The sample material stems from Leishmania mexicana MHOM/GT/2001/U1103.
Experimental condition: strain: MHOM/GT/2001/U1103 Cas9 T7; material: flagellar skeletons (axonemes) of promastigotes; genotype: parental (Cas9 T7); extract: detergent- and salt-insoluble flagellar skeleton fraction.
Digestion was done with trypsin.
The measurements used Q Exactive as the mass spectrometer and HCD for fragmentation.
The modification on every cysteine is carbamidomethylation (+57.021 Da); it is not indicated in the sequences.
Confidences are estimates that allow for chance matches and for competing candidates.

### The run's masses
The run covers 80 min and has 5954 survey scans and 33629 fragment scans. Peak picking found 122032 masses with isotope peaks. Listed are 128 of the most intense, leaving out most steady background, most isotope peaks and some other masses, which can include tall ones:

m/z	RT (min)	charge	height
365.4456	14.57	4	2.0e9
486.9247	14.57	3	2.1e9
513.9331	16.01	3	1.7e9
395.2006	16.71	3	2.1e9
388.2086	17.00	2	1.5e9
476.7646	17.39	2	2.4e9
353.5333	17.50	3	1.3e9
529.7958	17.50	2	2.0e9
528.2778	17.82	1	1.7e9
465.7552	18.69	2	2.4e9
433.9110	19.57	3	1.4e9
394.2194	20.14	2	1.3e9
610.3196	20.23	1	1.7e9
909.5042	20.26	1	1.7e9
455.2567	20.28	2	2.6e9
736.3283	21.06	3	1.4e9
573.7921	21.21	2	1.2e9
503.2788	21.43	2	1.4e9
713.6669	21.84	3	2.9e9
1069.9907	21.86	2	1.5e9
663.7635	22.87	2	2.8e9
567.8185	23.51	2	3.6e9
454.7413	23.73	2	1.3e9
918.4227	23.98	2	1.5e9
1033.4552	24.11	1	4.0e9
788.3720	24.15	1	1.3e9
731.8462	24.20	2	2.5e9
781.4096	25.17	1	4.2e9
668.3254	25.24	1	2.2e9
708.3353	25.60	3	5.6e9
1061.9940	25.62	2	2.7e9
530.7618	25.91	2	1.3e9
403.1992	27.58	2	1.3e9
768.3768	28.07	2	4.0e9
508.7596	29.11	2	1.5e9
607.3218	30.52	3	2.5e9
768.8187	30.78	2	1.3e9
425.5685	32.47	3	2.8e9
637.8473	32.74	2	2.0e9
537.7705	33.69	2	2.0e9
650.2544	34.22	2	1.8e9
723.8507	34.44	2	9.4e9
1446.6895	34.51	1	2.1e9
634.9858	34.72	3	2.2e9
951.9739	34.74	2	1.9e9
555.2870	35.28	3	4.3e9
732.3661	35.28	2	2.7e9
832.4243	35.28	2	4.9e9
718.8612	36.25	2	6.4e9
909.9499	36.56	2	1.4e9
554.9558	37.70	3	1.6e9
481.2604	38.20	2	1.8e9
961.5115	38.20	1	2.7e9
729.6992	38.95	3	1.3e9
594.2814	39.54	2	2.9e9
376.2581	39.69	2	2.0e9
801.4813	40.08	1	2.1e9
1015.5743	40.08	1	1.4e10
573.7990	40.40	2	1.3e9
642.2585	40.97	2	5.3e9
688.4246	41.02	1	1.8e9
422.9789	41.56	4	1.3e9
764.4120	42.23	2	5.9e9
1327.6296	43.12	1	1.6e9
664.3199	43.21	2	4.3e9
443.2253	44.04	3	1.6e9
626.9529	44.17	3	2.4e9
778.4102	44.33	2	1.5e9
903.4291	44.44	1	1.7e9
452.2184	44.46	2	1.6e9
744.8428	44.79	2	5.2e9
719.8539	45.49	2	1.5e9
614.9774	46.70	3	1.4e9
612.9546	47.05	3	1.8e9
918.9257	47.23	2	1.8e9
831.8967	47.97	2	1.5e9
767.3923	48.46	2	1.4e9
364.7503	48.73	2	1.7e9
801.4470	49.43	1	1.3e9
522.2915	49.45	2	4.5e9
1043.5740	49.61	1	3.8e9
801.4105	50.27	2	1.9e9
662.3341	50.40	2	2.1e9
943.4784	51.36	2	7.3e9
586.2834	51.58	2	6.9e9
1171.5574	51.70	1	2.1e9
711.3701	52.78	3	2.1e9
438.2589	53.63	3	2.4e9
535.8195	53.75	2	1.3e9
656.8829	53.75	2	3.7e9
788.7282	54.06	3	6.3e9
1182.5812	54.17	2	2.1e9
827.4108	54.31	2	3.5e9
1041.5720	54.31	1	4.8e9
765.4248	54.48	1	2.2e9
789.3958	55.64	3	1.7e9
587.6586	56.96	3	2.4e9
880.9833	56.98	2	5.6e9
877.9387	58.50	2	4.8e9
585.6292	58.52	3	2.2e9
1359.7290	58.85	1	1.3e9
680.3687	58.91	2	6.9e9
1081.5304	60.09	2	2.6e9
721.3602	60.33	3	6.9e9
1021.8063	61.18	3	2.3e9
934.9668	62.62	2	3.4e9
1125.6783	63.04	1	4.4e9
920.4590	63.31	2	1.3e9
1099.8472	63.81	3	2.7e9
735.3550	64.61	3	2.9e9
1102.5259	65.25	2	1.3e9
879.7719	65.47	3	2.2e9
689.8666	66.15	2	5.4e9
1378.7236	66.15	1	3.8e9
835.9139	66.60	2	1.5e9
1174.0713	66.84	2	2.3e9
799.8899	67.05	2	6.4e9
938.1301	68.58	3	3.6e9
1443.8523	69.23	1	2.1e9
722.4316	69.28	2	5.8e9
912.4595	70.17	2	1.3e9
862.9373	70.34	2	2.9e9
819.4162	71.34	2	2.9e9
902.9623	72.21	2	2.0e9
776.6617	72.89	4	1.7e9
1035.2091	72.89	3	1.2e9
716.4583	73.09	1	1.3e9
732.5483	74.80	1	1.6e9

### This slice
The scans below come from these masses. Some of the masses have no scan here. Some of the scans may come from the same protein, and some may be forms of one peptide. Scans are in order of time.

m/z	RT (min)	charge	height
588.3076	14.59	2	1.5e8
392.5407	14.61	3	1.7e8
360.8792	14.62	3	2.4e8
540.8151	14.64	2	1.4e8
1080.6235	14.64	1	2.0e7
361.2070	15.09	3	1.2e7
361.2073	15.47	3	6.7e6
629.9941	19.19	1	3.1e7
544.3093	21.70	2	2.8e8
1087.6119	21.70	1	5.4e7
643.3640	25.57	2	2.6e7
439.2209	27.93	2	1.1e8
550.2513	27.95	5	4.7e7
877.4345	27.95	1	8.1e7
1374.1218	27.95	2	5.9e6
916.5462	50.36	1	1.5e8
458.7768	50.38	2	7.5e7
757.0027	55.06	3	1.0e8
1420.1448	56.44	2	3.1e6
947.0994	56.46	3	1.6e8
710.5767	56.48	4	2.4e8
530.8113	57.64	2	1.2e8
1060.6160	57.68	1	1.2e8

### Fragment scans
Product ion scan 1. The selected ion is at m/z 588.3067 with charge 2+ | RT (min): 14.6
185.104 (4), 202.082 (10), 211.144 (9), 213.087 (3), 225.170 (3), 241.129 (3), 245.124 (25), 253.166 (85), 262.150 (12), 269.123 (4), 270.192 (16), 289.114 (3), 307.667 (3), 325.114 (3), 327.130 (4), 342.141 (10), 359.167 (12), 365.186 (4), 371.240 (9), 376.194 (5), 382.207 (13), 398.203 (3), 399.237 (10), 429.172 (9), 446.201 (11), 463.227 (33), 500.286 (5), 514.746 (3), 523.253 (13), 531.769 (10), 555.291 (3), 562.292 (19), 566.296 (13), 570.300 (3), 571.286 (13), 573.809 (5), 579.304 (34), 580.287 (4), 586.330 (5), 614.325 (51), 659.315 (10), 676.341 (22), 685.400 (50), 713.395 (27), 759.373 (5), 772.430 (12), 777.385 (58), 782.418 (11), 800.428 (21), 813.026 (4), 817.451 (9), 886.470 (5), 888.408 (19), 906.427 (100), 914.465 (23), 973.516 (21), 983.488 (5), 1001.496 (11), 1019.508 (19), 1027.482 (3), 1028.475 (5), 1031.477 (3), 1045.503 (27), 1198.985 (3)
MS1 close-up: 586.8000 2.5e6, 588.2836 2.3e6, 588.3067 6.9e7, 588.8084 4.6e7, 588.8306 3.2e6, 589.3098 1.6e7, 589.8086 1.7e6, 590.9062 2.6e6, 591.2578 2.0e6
Annotation: 262.15 y2 +SR, 376.19 y3 +N, 463.23 y4 +S, 562.29 y5 +V, 676.34 y6 +N, 777.39 y7 +T, 906.43 y8 +E, 531.77 y9^2 +R, 270.19 b2 +LR, 399.24 b3 +E, 500.29 b4 +T, 614.33 b5 +N, 307.67 b5^2, 713.40 b6 +V, 800.43 b7 +S, 914.47 b8 +N, 1001.50 b9 +S, 245.12 y2-17, 359.17 y3-17, 446.20 y4-17, 659.32 y6-17, 759.37 y7-18, 888.41 y8-18, 1045.50 y9-17, 523.25 y9-17^2, 253.17 b2-17, 382.21 b3-17, 782.42 b7-18, 983.49 b9-18, 371.24 a3, 586.33 a5, 685.40 a6, 772.43 a7, 886.47 a8, 579.30 precursor-18^2, 202.08 int SN, 289.11 int SNS
Assignment: LRETNVSNSR
Probability: 90%
From: Uncharacterized protein (LMXM_23_0080, E9AW08)

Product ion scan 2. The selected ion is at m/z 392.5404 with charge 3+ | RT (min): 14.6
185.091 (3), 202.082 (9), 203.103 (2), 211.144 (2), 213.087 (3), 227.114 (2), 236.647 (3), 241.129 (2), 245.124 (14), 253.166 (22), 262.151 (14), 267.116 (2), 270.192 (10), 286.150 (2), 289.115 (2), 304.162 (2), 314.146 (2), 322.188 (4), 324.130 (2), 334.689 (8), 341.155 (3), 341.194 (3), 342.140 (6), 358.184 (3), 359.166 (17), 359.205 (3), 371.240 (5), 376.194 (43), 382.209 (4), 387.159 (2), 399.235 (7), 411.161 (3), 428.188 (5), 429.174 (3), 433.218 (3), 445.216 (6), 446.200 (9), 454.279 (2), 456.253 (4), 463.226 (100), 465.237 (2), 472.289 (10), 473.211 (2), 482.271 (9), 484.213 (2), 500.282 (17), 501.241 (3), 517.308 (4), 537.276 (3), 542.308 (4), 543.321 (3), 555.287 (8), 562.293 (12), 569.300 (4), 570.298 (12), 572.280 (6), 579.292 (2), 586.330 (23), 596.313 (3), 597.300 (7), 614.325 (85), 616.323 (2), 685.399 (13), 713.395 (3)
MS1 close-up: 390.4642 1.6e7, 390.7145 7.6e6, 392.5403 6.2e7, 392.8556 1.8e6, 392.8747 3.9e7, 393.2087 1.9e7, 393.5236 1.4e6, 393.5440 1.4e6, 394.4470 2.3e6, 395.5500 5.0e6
Same neutral mass as scan 1, at another charge and at about the same time. Recurring here: that scan's b3, b4, b5, b6, y2, y3, y4 and y5.
Annotation: 262.15 y2 +SR, 376.19 y3 +N, 463.23 y4 +S, 562.29 y5 +V, 270.19 b2 +LR, 399.24 b3 +E, 500.28 b4 +T, 614.33 b5 +N, 713.40 b6 +V, 245.12 y2-17, 358.18 y3-18, 359.17 y3-17, 445.22 y4-18, 446.20 y4-17, 253.17 b2-17, 382.21 b3-17, 482.27 b4-18, 596.31 b5-18, 597.30 b5-17, 371.24 a3, 472.29 a4, 586.33 a5, 685.40 a6, 202.08 int SN, 286.15 int RE, 289.12 int SNS, 501.24 int RETN
Assignment: LRETNVSNSR
Probability: 90%
From: Uncharacterized protein (LMXM_23_0080, E9AW08)

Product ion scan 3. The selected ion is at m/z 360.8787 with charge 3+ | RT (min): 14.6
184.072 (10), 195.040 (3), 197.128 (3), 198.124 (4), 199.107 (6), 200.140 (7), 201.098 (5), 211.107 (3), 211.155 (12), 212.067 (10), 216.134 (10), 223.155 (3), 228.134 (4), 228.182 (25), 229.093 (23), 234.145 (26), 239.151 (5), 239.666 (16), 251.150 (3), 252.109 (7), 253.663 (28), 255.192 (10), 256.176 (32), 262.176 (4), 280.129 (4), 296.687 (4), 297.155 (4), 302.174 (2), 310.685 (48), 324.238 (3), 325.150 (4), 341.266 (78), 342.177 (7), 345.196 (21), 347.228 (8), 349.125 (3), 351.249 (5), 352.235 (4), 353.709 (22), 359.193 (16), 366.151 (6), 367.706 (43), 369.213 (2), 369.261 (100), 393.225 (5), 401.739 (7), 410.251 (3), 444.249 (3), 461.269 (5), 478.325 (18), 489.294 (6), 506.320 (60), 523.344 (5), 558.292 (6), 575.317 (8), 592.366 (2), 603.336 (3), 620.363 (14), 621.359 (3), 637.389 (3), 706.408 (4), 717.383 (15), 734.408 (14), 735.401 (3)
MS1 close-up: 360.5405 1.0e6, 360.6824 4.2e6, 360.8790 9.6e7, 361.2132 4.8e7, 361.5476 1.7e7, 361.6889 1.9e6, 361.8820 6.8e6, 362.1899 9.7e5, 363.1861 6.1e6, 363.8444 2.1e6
Annotation: 234.15 y2 +SK, 347.23 y3 +L, 461.27 y4 +N, 575.32 y5 +N, 256.18 b2 +RV, 369.26 b3 +L, 506.32 b4 +H, 253.66 b4^2, 620.36 b5 +N, 310.69 b5^2, 734.41 b6 +N, 367.71 b6^2, 216.13 y2-18, 444.25 y4-17, 558.29 y5-17, 239.15 b2-17, 351.25 b3-18, 352.24 b3-17, 489.29 b4-17, 603.34 b5-17, 302.17 b5-17^2, 717.38 b6-17, 359.19 b6-17^2, 228.18 a2, 341.27 a3, 478.33 a4, 592.37 a5, 706.41 a6, 200.14 int NL-28, 201.10 int NN-28, 223.16 int LH-28, 228.13 int NL, 229.09 int NN, 251.15 int LH, 252.11 int HN, 342.18 int NNL, 366.15 int HNN
Assignment: RVLHNNLSK
Probability: 90%
From: Uncharacterized protein (LMXM_23_0080, E9AW08)

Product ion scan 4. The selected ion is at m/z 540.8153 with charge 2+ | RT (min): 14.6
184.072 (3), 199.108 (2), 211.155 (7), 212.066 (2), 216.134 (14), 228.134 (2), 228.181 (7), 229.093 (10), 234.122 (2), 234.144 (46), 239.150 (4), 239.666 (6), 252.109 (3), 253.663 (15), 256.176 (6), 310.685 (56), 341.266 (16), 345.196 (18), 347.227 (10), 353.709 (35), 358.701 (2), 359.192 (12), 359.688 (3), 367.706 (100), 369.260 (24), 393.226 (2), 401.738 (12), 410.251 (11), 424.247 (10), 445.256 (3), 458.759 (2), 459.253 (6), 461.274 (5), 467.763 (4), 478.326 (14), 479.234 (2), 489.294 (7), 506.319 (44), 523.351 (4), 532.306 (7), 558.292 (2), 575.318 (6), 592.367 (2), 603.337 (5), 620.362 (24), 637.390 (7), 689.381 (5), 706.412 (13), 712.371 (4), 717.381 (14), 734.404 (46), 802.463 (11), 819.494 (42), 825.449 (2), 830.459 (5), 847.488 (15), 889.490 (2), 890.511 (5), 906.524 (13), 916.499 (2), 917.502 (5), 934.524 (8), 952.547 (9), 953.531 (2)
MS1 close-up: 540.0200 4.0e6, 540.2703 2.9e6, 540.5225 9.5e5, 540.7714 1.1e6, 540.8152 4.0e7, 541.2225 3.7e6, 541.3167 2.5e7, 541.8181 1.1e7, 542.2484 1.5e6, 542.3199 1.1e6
Same neutral mass as scan 3, at another charge and at about the same time. The peaks in common include scan 3's b5, b5^2, b6, b6^2, y2, y3, y4 and y5.
Annotation: 234.14 y2 +SK, 347.23 y3 +L, 461.27 y4 +N, 575.32 y5 +N, 712.37 y6 +H, 825.45 y7 +L, 256.18 b2 +RV, 369.26 b3 +L, 506.32 b4 +H, 253.66 b4^2, 620.36 b5 +N, 310.69 b5^2, 734.40 b6 +N, 367.71 b6^2, 847.49 b7 +L, 424.25 b7^2, 934.52 b8 +S, 467.76 b8^2, 216.13 y2-18, 558.29 y5-17, 239.15 b2-17, 489.29 b4-17, 603.34 b5-17, 717.38 b6-17, 358.70 b6-18^2, 359.19 b6-17^2, 830.46 b7-17, 458.76 b8-18^2, 459.25 b8-17^2, 228.18 a2, 341.27 a3, 478.33 a4, 592.37 a5, 706.41 a6, 819.49 a7, 906.52 a8, 532.31 precursor-17^2, 228.13 int NL, 229.09 int NN, 252.11 int HN, 479.23 int LHNN
Assignment: RVLHNNLSK
Probability: 99%
From: Uncharacterized protein (LMXM_23_0080, E9AW08)

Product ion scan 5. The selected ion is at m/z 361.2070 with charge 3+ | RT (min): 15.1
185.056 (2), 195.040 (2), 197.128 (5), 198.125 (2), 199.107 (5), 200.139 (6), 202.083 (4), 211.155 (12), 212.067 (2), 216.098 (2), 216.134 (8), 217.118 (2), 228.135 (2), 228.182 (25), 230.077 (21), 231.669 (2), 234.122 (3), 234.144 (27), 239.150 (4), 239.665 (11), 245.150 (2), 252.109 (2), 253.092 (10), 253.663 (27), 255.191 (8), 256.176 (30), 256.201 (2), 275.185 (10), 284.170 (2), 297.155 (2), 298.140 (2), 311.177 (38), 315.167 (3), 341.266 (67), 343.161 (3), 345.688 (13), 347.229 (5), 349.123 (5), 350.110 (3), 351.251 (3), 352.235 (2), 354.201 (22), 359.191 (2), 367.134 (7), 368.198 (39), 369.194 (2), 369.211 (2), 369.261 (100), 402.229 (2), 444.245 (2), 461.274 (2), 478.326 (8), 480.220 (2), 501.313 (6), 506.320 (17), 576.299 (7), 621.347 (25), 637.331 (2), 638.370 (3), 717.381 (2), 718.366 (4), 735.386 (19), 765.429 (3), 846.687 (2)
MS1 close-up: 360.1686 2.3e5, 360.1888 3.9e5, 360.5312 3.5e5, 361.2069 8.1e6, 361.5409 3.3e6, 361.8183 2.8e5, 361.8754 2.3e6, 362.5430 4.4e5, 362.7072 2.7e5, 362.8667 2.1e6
Relative to scan 4, the neutral mass is about 0.98 Da heavier. Shared peaks include scan 4's b2, b3, b4, b4^2, y2, y3 and y4. Shifted by that mass, divided by the ion's charge: that scan's b5 to 621.35, b5^2 to 311.18, b6 to 735.39, b6^2 to 368.20, y5 to 576.30.
Annotation: 234.14 y2 +SK, 347.23 y3 +L, 461.27 y4 +N, 576.30 y5 +N[Deamidated], 256.18 b2 +RV, 369.26 b3 +L, 506.32 b4 +H, 253.66 b4^2, 621.35 b5 +N[Deamidated], 311.18 b5^2, 735.39 b6 +N, 368.20 b6^2, 216.13 y2-18, 217.12 y2-17, 444.25 y4-17, 239.15 b2-17, 351.25 b3-18, 352.24 b3-17, 245.15 b4-17^2, 717.38 b6-18, 718.37 b6-17, 359.19 b6-18^2, 228.18 a2, 341.27 a3, 478.33 a4, 200.14 int NL-28, 202.08 int N[Deamidated]N-28, 228.14 int NL, 230.08 int N[Deamidated]N, 253.09 int HN[Deamidated], 297.16 int NLS-18, 315.17 int NLS, 343.16 int N[Deamidated]NL, 367.13 int HN[Deamidated]N, 480.22 int LHN[Deamidated]N
Assignment: RVLHN[Deamidated]NLSK
Probability: 99%
From: Uncharacterized protein (LMXM_23_0080, E9AW08)

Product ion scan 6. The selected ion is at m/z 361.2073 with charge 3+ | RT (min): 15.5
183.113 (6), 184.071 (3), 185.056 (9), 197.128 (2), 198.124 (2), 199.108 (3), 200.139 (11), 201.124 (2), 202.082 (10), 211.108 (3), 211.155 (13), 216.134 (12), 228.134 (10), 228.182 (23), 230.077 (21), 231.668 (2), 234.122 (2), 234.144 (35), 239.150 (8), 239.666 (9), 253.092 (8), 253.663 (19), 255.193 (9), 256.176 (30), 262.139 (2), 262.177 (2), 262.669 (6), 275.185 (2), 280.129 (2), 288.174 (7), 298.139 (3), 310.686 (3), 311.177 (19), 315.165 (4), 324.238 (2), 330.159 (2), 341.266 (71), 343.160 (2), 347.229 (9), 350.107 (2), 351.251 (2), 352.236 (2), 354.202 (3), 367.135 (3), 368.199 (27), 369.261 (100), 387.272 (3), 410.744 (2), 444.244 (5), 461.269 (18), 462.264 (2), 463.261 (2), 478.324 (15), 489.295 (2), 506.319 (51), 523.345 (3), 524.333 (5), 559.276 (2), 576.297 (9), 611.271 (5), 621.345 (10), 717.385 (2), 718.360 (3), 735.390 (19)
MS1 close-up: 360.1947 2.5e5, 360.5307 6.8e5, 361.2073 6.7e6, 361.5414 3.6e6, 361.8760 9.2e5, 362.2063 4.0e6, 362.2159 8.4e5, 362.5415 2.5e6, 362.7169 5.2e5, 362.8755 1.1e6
Same precursor as scan 5 and at about the same time. Recurring here: scan 5's b5, b5^2, b6, b6^2, y2, y3, y4 and y5.
Annotation: 234.14 y2 +SK, 347.23 y3 +L, 461.27 y4 +N, 576.30 y5 +N[Deamidated], 463.26 y8^2 +VLH, 256.18 b2 +RV, 369.26 b3 +L, 506.32 b4 +H, 253.66 b4^2, 621.35 b5 +N[Deamidated], 311.18 b5^2, 735.39 b6 +N, 368.20 b6^2, 216.13 y2-18, 444.24 y4-17, 559.28 y5-17, 239.15 b2-17, 351.25 b3-18, 352.24 b3-17, 489.30 b4-17, 717.39 b6-18, 718.36 b6-17, 228.18 a2, 341.27 a3, 478.32 a4, 183.11 int LS-18, 200.14 int NL-28, 201.12 int LS, 202.08 int N[Deamidated]N-28, 228.13 int NL, 230.08 int N[Deamidated]N, 253.09 int HN[Deamidated], 315.17 int NLS, 343.16 int N[Deamidated]NL, 367.14 int HN[Deamidated]N
Assignment: RVLHN[Deamidated]NLSK
Probability: 98%
From: Uncharacterized protein (LMXM_23_0080, E9AW08)

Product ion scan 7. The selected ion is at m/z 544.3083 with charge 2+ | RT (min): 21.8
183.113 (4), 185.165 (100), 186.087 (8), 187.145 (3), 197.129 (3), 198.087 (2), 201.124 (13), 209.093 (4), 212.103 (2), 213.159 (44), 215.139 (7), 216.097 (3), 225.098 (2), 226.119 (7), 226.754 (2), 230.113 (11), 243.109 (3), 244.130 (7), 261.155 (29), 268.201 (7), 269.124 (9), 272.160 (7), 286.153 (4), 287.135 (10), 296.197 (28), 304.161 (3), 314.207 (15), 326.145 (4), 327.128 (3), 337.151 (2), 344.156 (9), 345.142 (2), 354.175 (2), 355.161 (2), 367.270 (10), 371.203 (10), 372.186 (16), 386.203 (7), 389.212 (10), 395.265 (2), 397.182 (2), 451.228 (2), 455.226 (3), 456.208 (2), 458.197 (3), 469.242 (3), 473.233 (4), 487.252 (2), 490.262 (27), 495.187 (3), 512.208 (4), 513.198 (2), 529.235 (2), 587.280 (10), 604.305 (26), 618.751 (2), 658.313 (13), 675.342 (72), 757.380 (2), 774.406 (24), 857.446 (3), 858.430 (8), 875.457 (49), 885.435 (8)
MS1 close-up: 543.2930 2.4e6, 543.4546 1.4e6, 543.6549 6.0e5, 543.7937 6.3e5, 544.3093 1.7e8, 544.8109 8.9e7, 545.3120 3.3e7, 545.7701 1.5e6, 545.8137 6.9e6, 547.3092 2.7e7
Annotation: 261.16 y2 +NK, 389.21 y3 +Q, 490.26 y4 +T, 604.31 y5 +N, 675.34 y6 +A, 774.41 y7 +V, 875.46 y8 +T, 213.16 b2 +VL, 314.21 b3 +T, 244.13 y2-17, 371.20 y3-18, 372.19 y3-17, 473.23 y4-17, 587.28 y5-17, 658.31 y6-17, 757.38 y7-17, 857.45 y8-18, 858.43 y8-17, 296.20 b3-18, 395.27 b4-18, 185.17 a2, 183.11 int TV-18, 186.09 int AN, 187.15 int LT-28, 197.13 int LT-18, 198.09 int NT-18, 201.12 int TV, 212.10 int TQ-18, 215.14 int LT, 216.10 int NT, 230.11 int TQ, 243.11 int QN, 269.12 int ANT-18, 272.16 int TVA, 287.14 int ANT, 326.15 int NTQ-18, 344.16 int NTQ, 386.20 int TVAN, 458.20 int NTQN
Assignment: VLTVANTQNK
Probability: 99%
From: Uncharacterized protein (LMXM_23_0080, E9AW08)

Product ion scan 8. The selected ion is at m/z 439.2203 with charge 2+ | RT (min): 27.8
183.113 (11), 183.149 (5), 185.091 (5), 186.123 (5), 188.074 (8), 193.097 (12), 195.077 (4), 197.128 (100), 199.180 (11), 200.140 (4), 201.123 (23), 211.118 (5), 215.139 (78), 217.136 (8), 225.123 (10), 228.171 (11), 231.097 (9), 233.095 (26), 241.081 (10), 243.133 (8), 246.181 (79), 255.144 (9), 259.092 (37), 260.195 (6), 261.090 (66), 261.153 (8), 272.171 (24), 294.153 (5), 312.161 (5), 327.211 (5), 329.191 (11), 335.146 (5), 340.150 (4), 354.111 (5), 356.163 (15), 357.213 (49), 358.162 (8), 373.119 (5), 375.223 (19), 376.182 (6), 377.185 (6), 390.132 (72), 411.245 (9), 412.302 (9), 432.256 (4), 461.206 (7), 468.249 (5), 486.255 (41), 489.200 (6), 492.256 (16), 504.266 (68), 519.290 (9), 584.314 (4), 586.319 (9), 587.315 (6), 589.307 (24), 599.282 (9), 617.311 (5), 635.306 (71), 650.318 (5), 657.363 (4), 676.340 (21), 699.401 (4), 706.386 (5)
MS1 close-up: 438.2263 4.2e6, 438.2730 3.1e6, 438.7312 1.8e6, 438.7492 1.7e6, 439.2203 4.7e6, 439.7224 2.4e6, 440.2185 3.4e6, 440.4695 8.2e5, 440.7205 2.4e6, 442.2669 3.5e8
Annotation: 246.18 y2 +VK, 375.22 y3 +E, 504.27 y4 +E, 635.31 y5 +M, 243.13 b2 +EL, 228.17 y2-18, 357.21 y3-18, 486.26 y4-18, 225.12 b2-18, 356.16 b3-18, 215.14 a2, 340.15 int EEV-18, 358.16 int EEV, 390.13 int MEE, 489.20 int MEEV
Assignment: ELMEEVK
Probability: 99%
From: Uncharacterized protein (LMXM_23_0080, E9AW08)

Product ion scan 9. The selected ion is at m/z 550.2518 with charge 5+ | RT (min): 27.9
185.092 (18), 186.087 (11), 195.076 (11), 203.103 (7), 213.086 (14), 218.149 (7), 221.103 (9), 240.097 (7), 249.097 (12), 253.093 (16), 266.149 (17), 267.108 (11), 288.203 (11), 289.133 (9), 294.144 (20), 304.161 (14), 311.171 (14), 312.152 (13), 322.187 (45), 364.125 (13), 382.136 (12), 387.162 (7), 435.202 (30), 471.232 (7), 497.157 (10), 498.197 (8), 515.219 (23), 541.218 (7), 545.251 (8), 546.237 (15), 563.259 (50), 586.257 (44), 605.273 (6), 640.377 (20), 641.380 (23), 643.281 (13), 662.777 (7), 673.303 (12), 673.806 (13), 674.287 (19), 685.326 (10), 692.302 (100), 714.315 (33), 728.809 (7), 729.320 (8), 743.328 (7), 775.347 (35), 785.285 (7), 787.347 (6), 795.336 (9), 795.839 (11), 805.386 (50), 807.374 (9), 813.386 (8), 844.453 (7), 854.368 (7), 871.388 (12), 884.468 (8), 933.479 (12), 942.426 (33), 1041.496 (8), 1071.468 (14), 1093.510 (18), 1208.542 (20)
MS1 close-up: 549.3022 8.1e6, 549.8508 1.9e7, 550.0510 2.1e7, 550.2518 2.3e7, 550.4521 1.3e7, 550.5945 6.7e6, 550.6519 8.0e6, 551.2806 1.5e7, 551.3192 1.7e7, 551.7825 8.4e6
Annotation: 304.16 y2 +ER, 435.20 y3 +M, 563.26 y4 +Q, 692.30 y5 +E, 805.39 y6 +I, 933.48 y7 +K, 1093.51 y8 +C, 1208.54 y9 +D, 673.30 y10^2 +H, 795.34 y12^2 +DE, 545.25 y4-18, 546.24 y4-17, 674.29 y5-18, 213.09 b2-18, 312.15 b3-18, 203.10 a2, 364.13 int DEH-18, 382.14 int DEH, 387.16 int RDD, 471.23 int AQRD, 515.22 int QRDD, 541.22 int HDCK, 673.81 y10^2 13C, 795.84 y12^2 13C
Assignment: ETVAQRDDQLDEHDCKIEQMER picked at isotope +2
Probability: 90%
From: Uncharacterized protein (LMXM_23_0080, E9AW08)

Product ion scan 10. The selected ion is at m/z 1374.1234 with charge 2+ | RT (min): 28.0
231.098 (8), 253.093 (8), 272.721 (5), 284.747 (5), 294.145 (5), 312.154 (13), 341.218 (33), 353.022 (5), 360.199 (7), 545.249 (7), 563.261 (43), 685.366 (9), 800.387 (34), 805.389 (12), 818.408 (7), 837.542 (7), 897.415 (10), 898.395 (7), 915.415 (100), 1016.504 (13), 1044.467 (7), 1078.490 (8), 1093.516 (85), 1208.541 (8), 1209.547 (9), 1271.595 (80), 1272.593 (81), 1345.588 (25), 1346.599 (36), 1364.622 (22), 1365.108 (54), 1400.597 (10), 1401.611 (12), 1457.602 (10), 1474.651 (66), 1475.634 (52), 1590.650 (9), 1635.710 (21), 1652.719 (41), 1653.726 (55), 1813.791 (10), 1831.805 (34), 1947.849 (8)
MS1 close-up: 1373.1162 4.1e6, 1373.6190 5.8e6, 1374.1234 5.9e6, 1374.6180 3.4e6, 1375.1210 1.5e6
Annotation: 563.26 y4, 805.39 y6 +IE, 1093.52 y8 +CK, 1208.54 y9 +D, 1345.59 y10 +H, 1474.65 y11 +E, 1831.81 y14 +Q[Deamidated]LD, 231.10 b2 +ET, 685.37 b6, 800.39 b7 +D, 915.42 b8 +D, 1044.47 b9 +Q[Deamidated], 1272.59 b11 +LD, 1401.61 b12 +E, 1653.73 b14 +HD, 545.25 y4-18, 1457.60 y11-17, 1813.79 y14-18, 312.15 b3-18, 897.42 b8-18, 898.40 b8-17, 1635.71 b14-18, 1364.62 precursor-18^2, 1365.11 precursor-17^2, 253.09 int HD, 1209.55 y9 13C, 1346.60 y10 13C
Assignment: ETVAQRDDQ[Deamidated]LDEHDCKIEQMER picked at isotope +1
Probability: 65%
Close rivals: ETVAQRDDQLDEHDCKIEQMER picked at isotope +2 25%
From: Uncharacterized protein (LMXM_23_0080, E9AW08)

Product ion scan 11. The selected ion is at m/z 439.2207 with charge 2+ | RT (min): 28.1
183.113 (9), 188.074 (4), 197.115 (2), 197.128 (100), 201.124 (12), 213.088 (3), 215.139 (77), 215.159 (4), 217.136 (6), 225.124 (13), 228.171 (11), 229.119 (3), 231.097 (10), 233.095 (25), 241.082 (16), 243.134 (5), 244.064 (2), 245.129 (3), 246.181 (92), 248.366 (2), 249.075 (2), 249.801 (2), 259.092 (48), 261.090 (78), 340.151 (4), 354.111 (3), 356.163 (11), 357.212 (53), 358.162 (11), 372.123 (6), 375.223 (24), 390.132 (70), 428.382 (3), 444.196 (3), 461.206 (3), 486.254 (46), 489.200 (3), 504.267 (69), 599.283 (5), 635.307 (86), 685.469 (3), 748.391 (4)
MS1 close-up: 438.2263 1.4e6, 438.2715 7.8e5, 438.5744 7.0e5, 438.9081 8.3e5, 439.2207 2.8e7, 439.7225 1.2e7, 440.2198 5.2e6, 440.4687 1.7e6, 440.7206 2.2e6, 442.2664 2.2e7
The same precursor as scan 8 and at about the same time. Shared peaks include scan 8's b2, y2, y3, y4 and y5.
Annotation: 246.18 y2 +VK, 375.22 y3 +E, 504.27 y4 +E, 635.31 y5 +M, 748.39 y6 +L, 243.13 b2 +EL, 228.17 y2-18, 357.21 y3-18, 486.25 y4-18, 225.12 b2-18, 356.16 b3-18, 215.14 a2, 201.12 int EV-28, 229.12 int EV, 231.10 int EE-28, 233.10 int ME-28, 241.08 int EE-18, 259.09 int EE, 261.09 int ME, 340.15 int EEV-18, 358.16 int EEV, 372.12 int MEE-18, 390.13 int MEE, 489.20 int MEEV
Assignment: ELMEEVK
Probability: 99%
From: Uncharacterized protein (LMXM_23_0080, E9AW08)

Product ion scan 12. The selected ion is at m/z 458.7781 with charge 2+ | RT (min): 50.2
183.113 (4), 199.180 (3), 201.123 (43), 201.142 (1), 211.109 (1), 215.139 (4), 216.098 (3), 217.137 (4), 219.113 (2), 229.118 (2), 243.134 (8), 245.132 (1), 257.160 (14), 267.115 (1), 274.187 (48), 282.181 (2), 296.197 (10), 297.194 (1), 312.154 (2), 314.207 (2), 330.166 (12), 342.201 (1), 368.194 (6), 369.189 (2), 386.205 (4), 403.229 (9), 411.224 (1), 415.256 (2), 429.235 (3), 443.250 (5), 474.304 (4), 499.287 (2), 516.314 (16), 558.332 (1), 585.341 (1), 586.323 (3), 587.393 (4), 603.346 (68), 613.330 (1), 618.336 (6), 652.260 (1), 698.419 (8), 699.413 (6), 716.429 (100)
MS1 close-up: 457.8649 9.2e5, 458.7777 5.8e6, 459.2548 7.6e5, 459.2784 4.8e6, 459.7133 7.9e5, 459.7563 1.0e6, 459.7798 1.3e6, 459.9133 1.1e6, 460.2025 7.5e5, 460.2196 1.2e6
Annotation: 274.19 y2 +VR, 403.23 y3 +E, 516.31 y4 +L, 603.35 y5 +S, 716.43 y6 +L, 415.26 y7^2 +I, 201.12 b2 +SI, 314.21 b3 +L, 257.16 y2-17, 386.21 y3-17, 499.29 y4-17, 585.34 y5-18, 586.32 y5-17, 698.42 y6-18, 183.11 b2-18, 296.20 b3-18, 211.11 int EV-18, 215.14 int LE-28, 229.12 int EV, 243.13 int LE, 312.15 int SLE-18, 330.17 int SLE, 342.20 int LEV, 429.24 int SLEV, 443.25 int LSLE
Assignment: SILSLEVR
Probability: 99%
From: Uncharacterized protein (LMXM_23_0080, E9AW08)

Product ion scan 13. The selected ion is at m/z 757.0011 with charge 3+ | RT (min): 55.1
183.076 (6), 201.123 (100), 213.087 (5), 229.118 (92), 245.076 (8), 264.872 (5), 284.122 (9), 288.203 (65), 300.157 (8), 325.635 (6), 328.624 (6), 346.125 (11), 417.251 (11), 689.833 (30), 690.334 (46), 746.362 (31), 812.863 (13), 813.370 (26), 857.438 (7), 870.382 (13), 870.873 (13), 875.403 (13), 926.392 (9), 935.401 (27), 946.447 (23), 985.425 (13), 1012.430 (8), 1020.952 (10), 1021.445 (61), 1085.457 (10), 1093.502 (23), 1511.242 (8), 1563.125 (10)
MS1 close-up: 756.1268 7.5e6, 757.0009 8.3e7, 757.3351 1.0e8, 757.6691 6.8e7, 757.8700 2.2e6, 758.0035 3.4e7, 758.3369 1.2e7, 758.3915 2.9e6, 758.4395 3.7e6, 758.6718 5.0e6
Annotation: 288.20 y2 +LR, 417.25 y3 +E, 746.36 y6 +AEE, 875.40 y7 +E, 946.45 y8 +A, 1093.50 y9 +F, 689.83 y11^2 +ER, 812.86 y13^2 +MD, 870.38 y14^2 +D, 985.43 y16^2 +TE, 1020.95 y17^2 +A, 1085.46 y18^2 +E, 229.12 b2 +VE, 300.16 b3 +A, 926.39 y15-17^2, 1012.43 y17-17^2, 201.12 a2, 245.08 int ED, 346.13 int TED, 690.33 y11^2 13C
Assignment: VEATEDMDERFAEAEEELR
Probability: 99%
From: Uncharacterized protein (LMXM_23_0080, E9AW08)

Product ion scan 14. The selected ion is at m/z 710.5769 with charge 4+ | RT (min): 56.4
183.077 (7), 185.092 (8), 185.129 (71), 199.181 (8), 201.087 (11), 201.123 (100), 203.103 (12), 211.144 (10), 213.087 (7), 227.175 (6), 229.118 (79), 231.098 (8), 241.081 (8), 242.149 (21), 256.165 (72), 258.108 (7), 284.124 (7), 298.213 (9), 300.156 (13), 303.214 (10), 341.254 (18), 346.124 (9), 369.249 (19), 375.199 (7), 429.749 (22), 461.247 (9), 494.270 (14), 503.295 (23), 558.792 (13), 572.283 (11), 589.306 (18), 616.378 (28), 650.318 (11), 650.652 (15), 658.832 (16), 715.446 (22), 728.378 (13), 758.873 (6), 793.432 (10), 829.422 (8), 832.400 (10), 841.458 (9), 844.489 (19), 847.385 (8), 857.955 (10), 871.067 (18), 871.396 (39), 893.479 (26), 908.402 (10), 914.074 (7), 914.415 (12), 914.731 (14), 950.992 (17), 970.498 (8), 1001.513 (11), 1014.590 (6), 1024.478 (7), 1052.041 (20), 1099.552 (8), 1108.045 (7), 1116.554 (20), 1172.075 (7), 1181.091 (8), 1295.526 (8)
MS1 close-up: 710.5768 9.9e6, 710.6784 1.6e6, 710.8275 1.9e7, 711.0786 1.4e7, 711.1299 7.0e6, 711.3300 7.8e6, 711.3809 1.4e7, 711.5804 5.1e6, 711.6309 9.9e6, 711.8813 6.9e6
Annotation: 461.25 y4, 589.31 y5 +Q, 429.75 y7^2 +LR, 494.27 y8^2 +E, 558.79 y9^2 +E, 658.83 y11^2 +AE, 758.87 y13^2 +AE, 832.40 y14^2 +F, 650.32 y16^3 +ER, 847.39 y21^3, 871.07 y22^3 +A, 914.07 y23^3 +E, 229.12 b2 +VE, 300.16 b3 +A, 572.28 y5-17, 728.38 y6-17, 841.46 y7-17, 970.50 y8-17, 1099.55 y9-17, 201.12 a2, 346.12 int TED, 650.65 y16^3 13C, 871.40 y22^3 13C, 914.42 y23^3 13C
Assignment: VEATEDMDERFAEAEEELRQANTR
Probability: 99%
From: Uncharacterized protein (LMXM_23_0080, E9AW08)
Likely co-fragmented peptide: LAAILQETTDAESQRAEAVEVLAERK (4+), giving 185.13 b2, 256.17 b3, 303.21 y2, 369.25 b4, 503.30 y4, 616.38 y5, 715.45 y6, 844.49 y7, 1014.59 y9

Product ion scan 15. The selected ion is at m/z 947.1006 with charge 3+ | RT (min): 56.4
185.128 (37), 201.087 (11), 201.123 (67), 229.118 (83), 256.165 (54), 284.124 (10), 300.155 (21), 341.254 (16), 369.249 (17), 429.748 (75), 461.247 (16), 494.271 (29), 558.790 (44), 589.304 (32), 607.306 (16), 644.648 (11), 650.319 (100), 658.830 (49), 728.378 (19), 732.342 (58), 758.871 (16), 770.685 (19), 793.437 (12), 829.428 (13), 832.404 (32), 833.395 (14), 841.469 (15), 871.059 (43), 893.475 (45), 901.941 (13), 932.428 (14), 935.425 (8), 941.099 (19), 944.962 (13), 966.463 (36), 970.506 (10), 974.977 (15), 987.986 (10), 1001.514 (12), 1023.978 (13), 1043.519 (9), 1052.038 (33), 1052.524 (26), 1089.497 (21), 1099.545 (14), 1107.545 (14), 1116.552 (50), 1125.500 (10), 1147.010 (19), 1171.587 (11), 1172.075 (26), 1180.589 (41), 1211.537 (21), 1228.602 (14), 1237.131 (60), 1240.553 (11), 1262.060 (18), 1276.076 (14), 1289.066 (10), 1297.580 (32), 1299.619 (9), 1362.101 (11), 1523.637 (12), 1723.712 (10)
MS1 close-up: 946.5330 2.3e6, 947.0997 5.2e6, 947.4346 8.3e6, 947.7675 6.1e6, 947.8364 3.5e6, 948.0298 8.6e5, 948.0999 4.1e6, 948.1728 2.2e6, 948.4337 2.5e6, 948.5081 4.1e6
The same neutral mass as scan 14, at another charge and at about the same time. Recurring here: that scan's y5, y7^2, y8^2, y9^2, y11^2, y13^2, y14^2 and y22^3.
Annotation: 461.25 y4, 589.30 y5 +Q, 429.75 y7^2 +LR, 494.27 y8^2 +E, 558.79 y9^2 +E, 658.83 y11^2 +AE, 758.87 y13^2 +AE, 832.40 y14^2 +F, 974.98 y16^2 +ER, 871.06 y22^3, 229.12 b2 +VE, 300.16 b3 +A, 1523.64 b13, 1723.71 b15 +AE, 728.38 y6-17, 841.47 y7-17, 970.51 y8-17, 1099.55 y9-17, 1299.62 y11-17, 650.32 y11-17^2, 901.94 y15-17^2, 966.46 y16-17^2, 1023.98 y17-17^2, 1089.50 y18-17^2, 1147.01 y19-17^2, 1211.54 y20-17^2, 1262.06 y21-17^2, 1297.58 y22-17^2, 1362.10 y23-17^2, 201.12 a2, 941.10 precursor-18^3, 201.09 int EA
Assignment: VEATEDMDERFAEAEEELRQANTR
Probability: 90%
From: Uncharacterized protein (LMXM_23_0080, E9AW08)

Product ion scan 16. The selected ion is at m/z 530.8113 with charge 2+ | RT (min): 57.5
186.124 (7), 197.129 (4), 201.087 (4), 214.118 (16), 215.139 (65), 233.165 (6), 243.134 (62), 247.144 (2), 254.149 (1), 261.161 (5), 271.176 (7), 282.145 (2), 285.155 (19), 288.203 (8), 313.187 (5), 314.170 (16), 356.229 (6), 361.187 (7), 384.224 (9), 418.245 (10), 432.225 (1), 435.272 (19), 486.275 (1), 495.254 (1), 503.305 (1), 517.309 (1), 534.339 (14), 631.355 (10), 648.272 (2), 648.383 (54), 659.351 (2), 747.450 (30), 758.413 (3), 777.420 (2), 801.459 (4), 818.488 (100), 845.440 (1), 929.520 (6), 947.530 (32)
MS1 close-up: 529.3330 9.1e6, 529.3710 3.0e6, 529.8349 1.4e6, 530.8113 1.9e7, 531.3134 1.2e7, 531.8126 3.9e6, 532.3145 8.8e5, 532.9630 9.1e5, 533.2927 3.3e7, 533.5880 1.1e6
Annotation: 288.20 y2 +LR, 435.27 y3 +F, 534.34 y4 +V, 648.38 y5 +N, 747.45 y6 +V, 818.49 y7 +A, 947.53 y8 +E, 243.13 b2 +LE, 314.17 b3 +A, 271.18 y2-17, 418.25 y3-17, 517.31 y4-17, 631.36 y5-17, 801.46 y7-17, 929.52 y8-18, 215.14 a2, 186.12 int VN-28, 201.09 int EA, 214.12 int VN, 233.17 int FL-28, 247.14 int VF, 261.16 int FL, 285.16 int AVN, 313.19 int VNV, 361.19 int NVF, 384.22 int AVNV
Assignment: LEAVNVFLR
Probability: 99%
From: Uncharacterized protein (LMXM_23_0080, E9AW08)

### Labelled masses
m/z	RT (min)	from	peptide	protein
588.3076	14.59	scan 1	LRETNVSNSR	Uncharacterized protein (E9AW08)
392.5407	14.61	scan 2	LRETNVSNSR	Uncharacterized protein (E9AW08)
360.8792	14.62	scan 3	RVLHNNLSK	Uncharacterized protein (E9AW08)
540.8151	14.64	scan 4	RVLHNNLSK	Uncharacterized protein (E9AW08)
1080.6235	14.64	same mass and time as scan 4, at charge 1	RVLHNNLSK	Uncharacterized protein (E9AW08)
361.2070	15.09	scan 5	RVLHN[Deamidated]NLSK	Uncharacterized protein (E9AW08)
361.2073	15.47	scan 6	RVLHN[Deamidated]NLSK	Uncharacterized protein (E9AW08)
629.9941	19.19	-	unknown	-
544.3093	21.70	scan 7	VLTVANTQNK	Uncharacterized protein (E9AW08)
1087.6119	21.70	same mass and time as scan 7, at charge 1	VLTVANTQNK	Uncharacterized protein (E9AW08)
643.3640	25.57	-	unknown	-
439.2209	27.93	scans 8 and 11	ELMEEVK	Uncharacterized protein (E9AW08)
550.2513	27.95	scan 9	ETVAQRDDQLDEHDCKIEQMER picked at isotope +2	Uncharacterized protein (E9AW08)
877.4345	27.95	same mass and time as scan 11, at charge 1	ELMEEVK	Uncharacterized protein (E9AW08)
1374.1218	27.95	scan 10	ETVAQRDDQ[Deamidated]LDEHDCKIEQMER picked at isotope +1 (uncertain)	Uncharacterized protein (E9AW08)
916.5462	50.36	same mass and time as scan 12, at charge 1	SILSLEVR	Uncharacterized protein (E9AW08)
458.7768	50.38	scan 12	SILSLEVR	Uncharacterized protein (E9AW08)
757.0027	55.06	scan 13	VEATEDMDERFAEAEEELR	Uncharacterized protein (E9AW08)
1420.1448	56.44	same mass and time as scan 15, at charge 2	VEATEDMDERFAEAEEELRQANTR	Uncharacterized protein (E9AW08)
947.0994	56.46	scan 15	VEATEDMDERFAEAEEELRQANTR	Uncharacterized protein (E9AW08)
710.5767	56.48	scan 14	VEATEDMDERFAEAEEELRQANTR	Uncharacterized protein (E9AW08)
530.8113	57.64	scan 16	LEAVNVFLR	Uncharacterized protein (E9AW08)
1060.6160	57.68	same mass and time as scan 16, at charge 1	LEAVNVFLR	Uncharacterized protein (E9AW08)

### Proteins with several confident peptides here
- Scans 1, 2, 3, 4, 5, 6, 7, 8, 9, 10, 11, 12, 13, 14, 15 and 16: 9 peptides of Uncharacterized protein (LMXM_23_0080, E9AW08). These scans cover residues 190-213, 216-222, 234-243, 255-281, 289-297 and 336-357 of its 419 residues.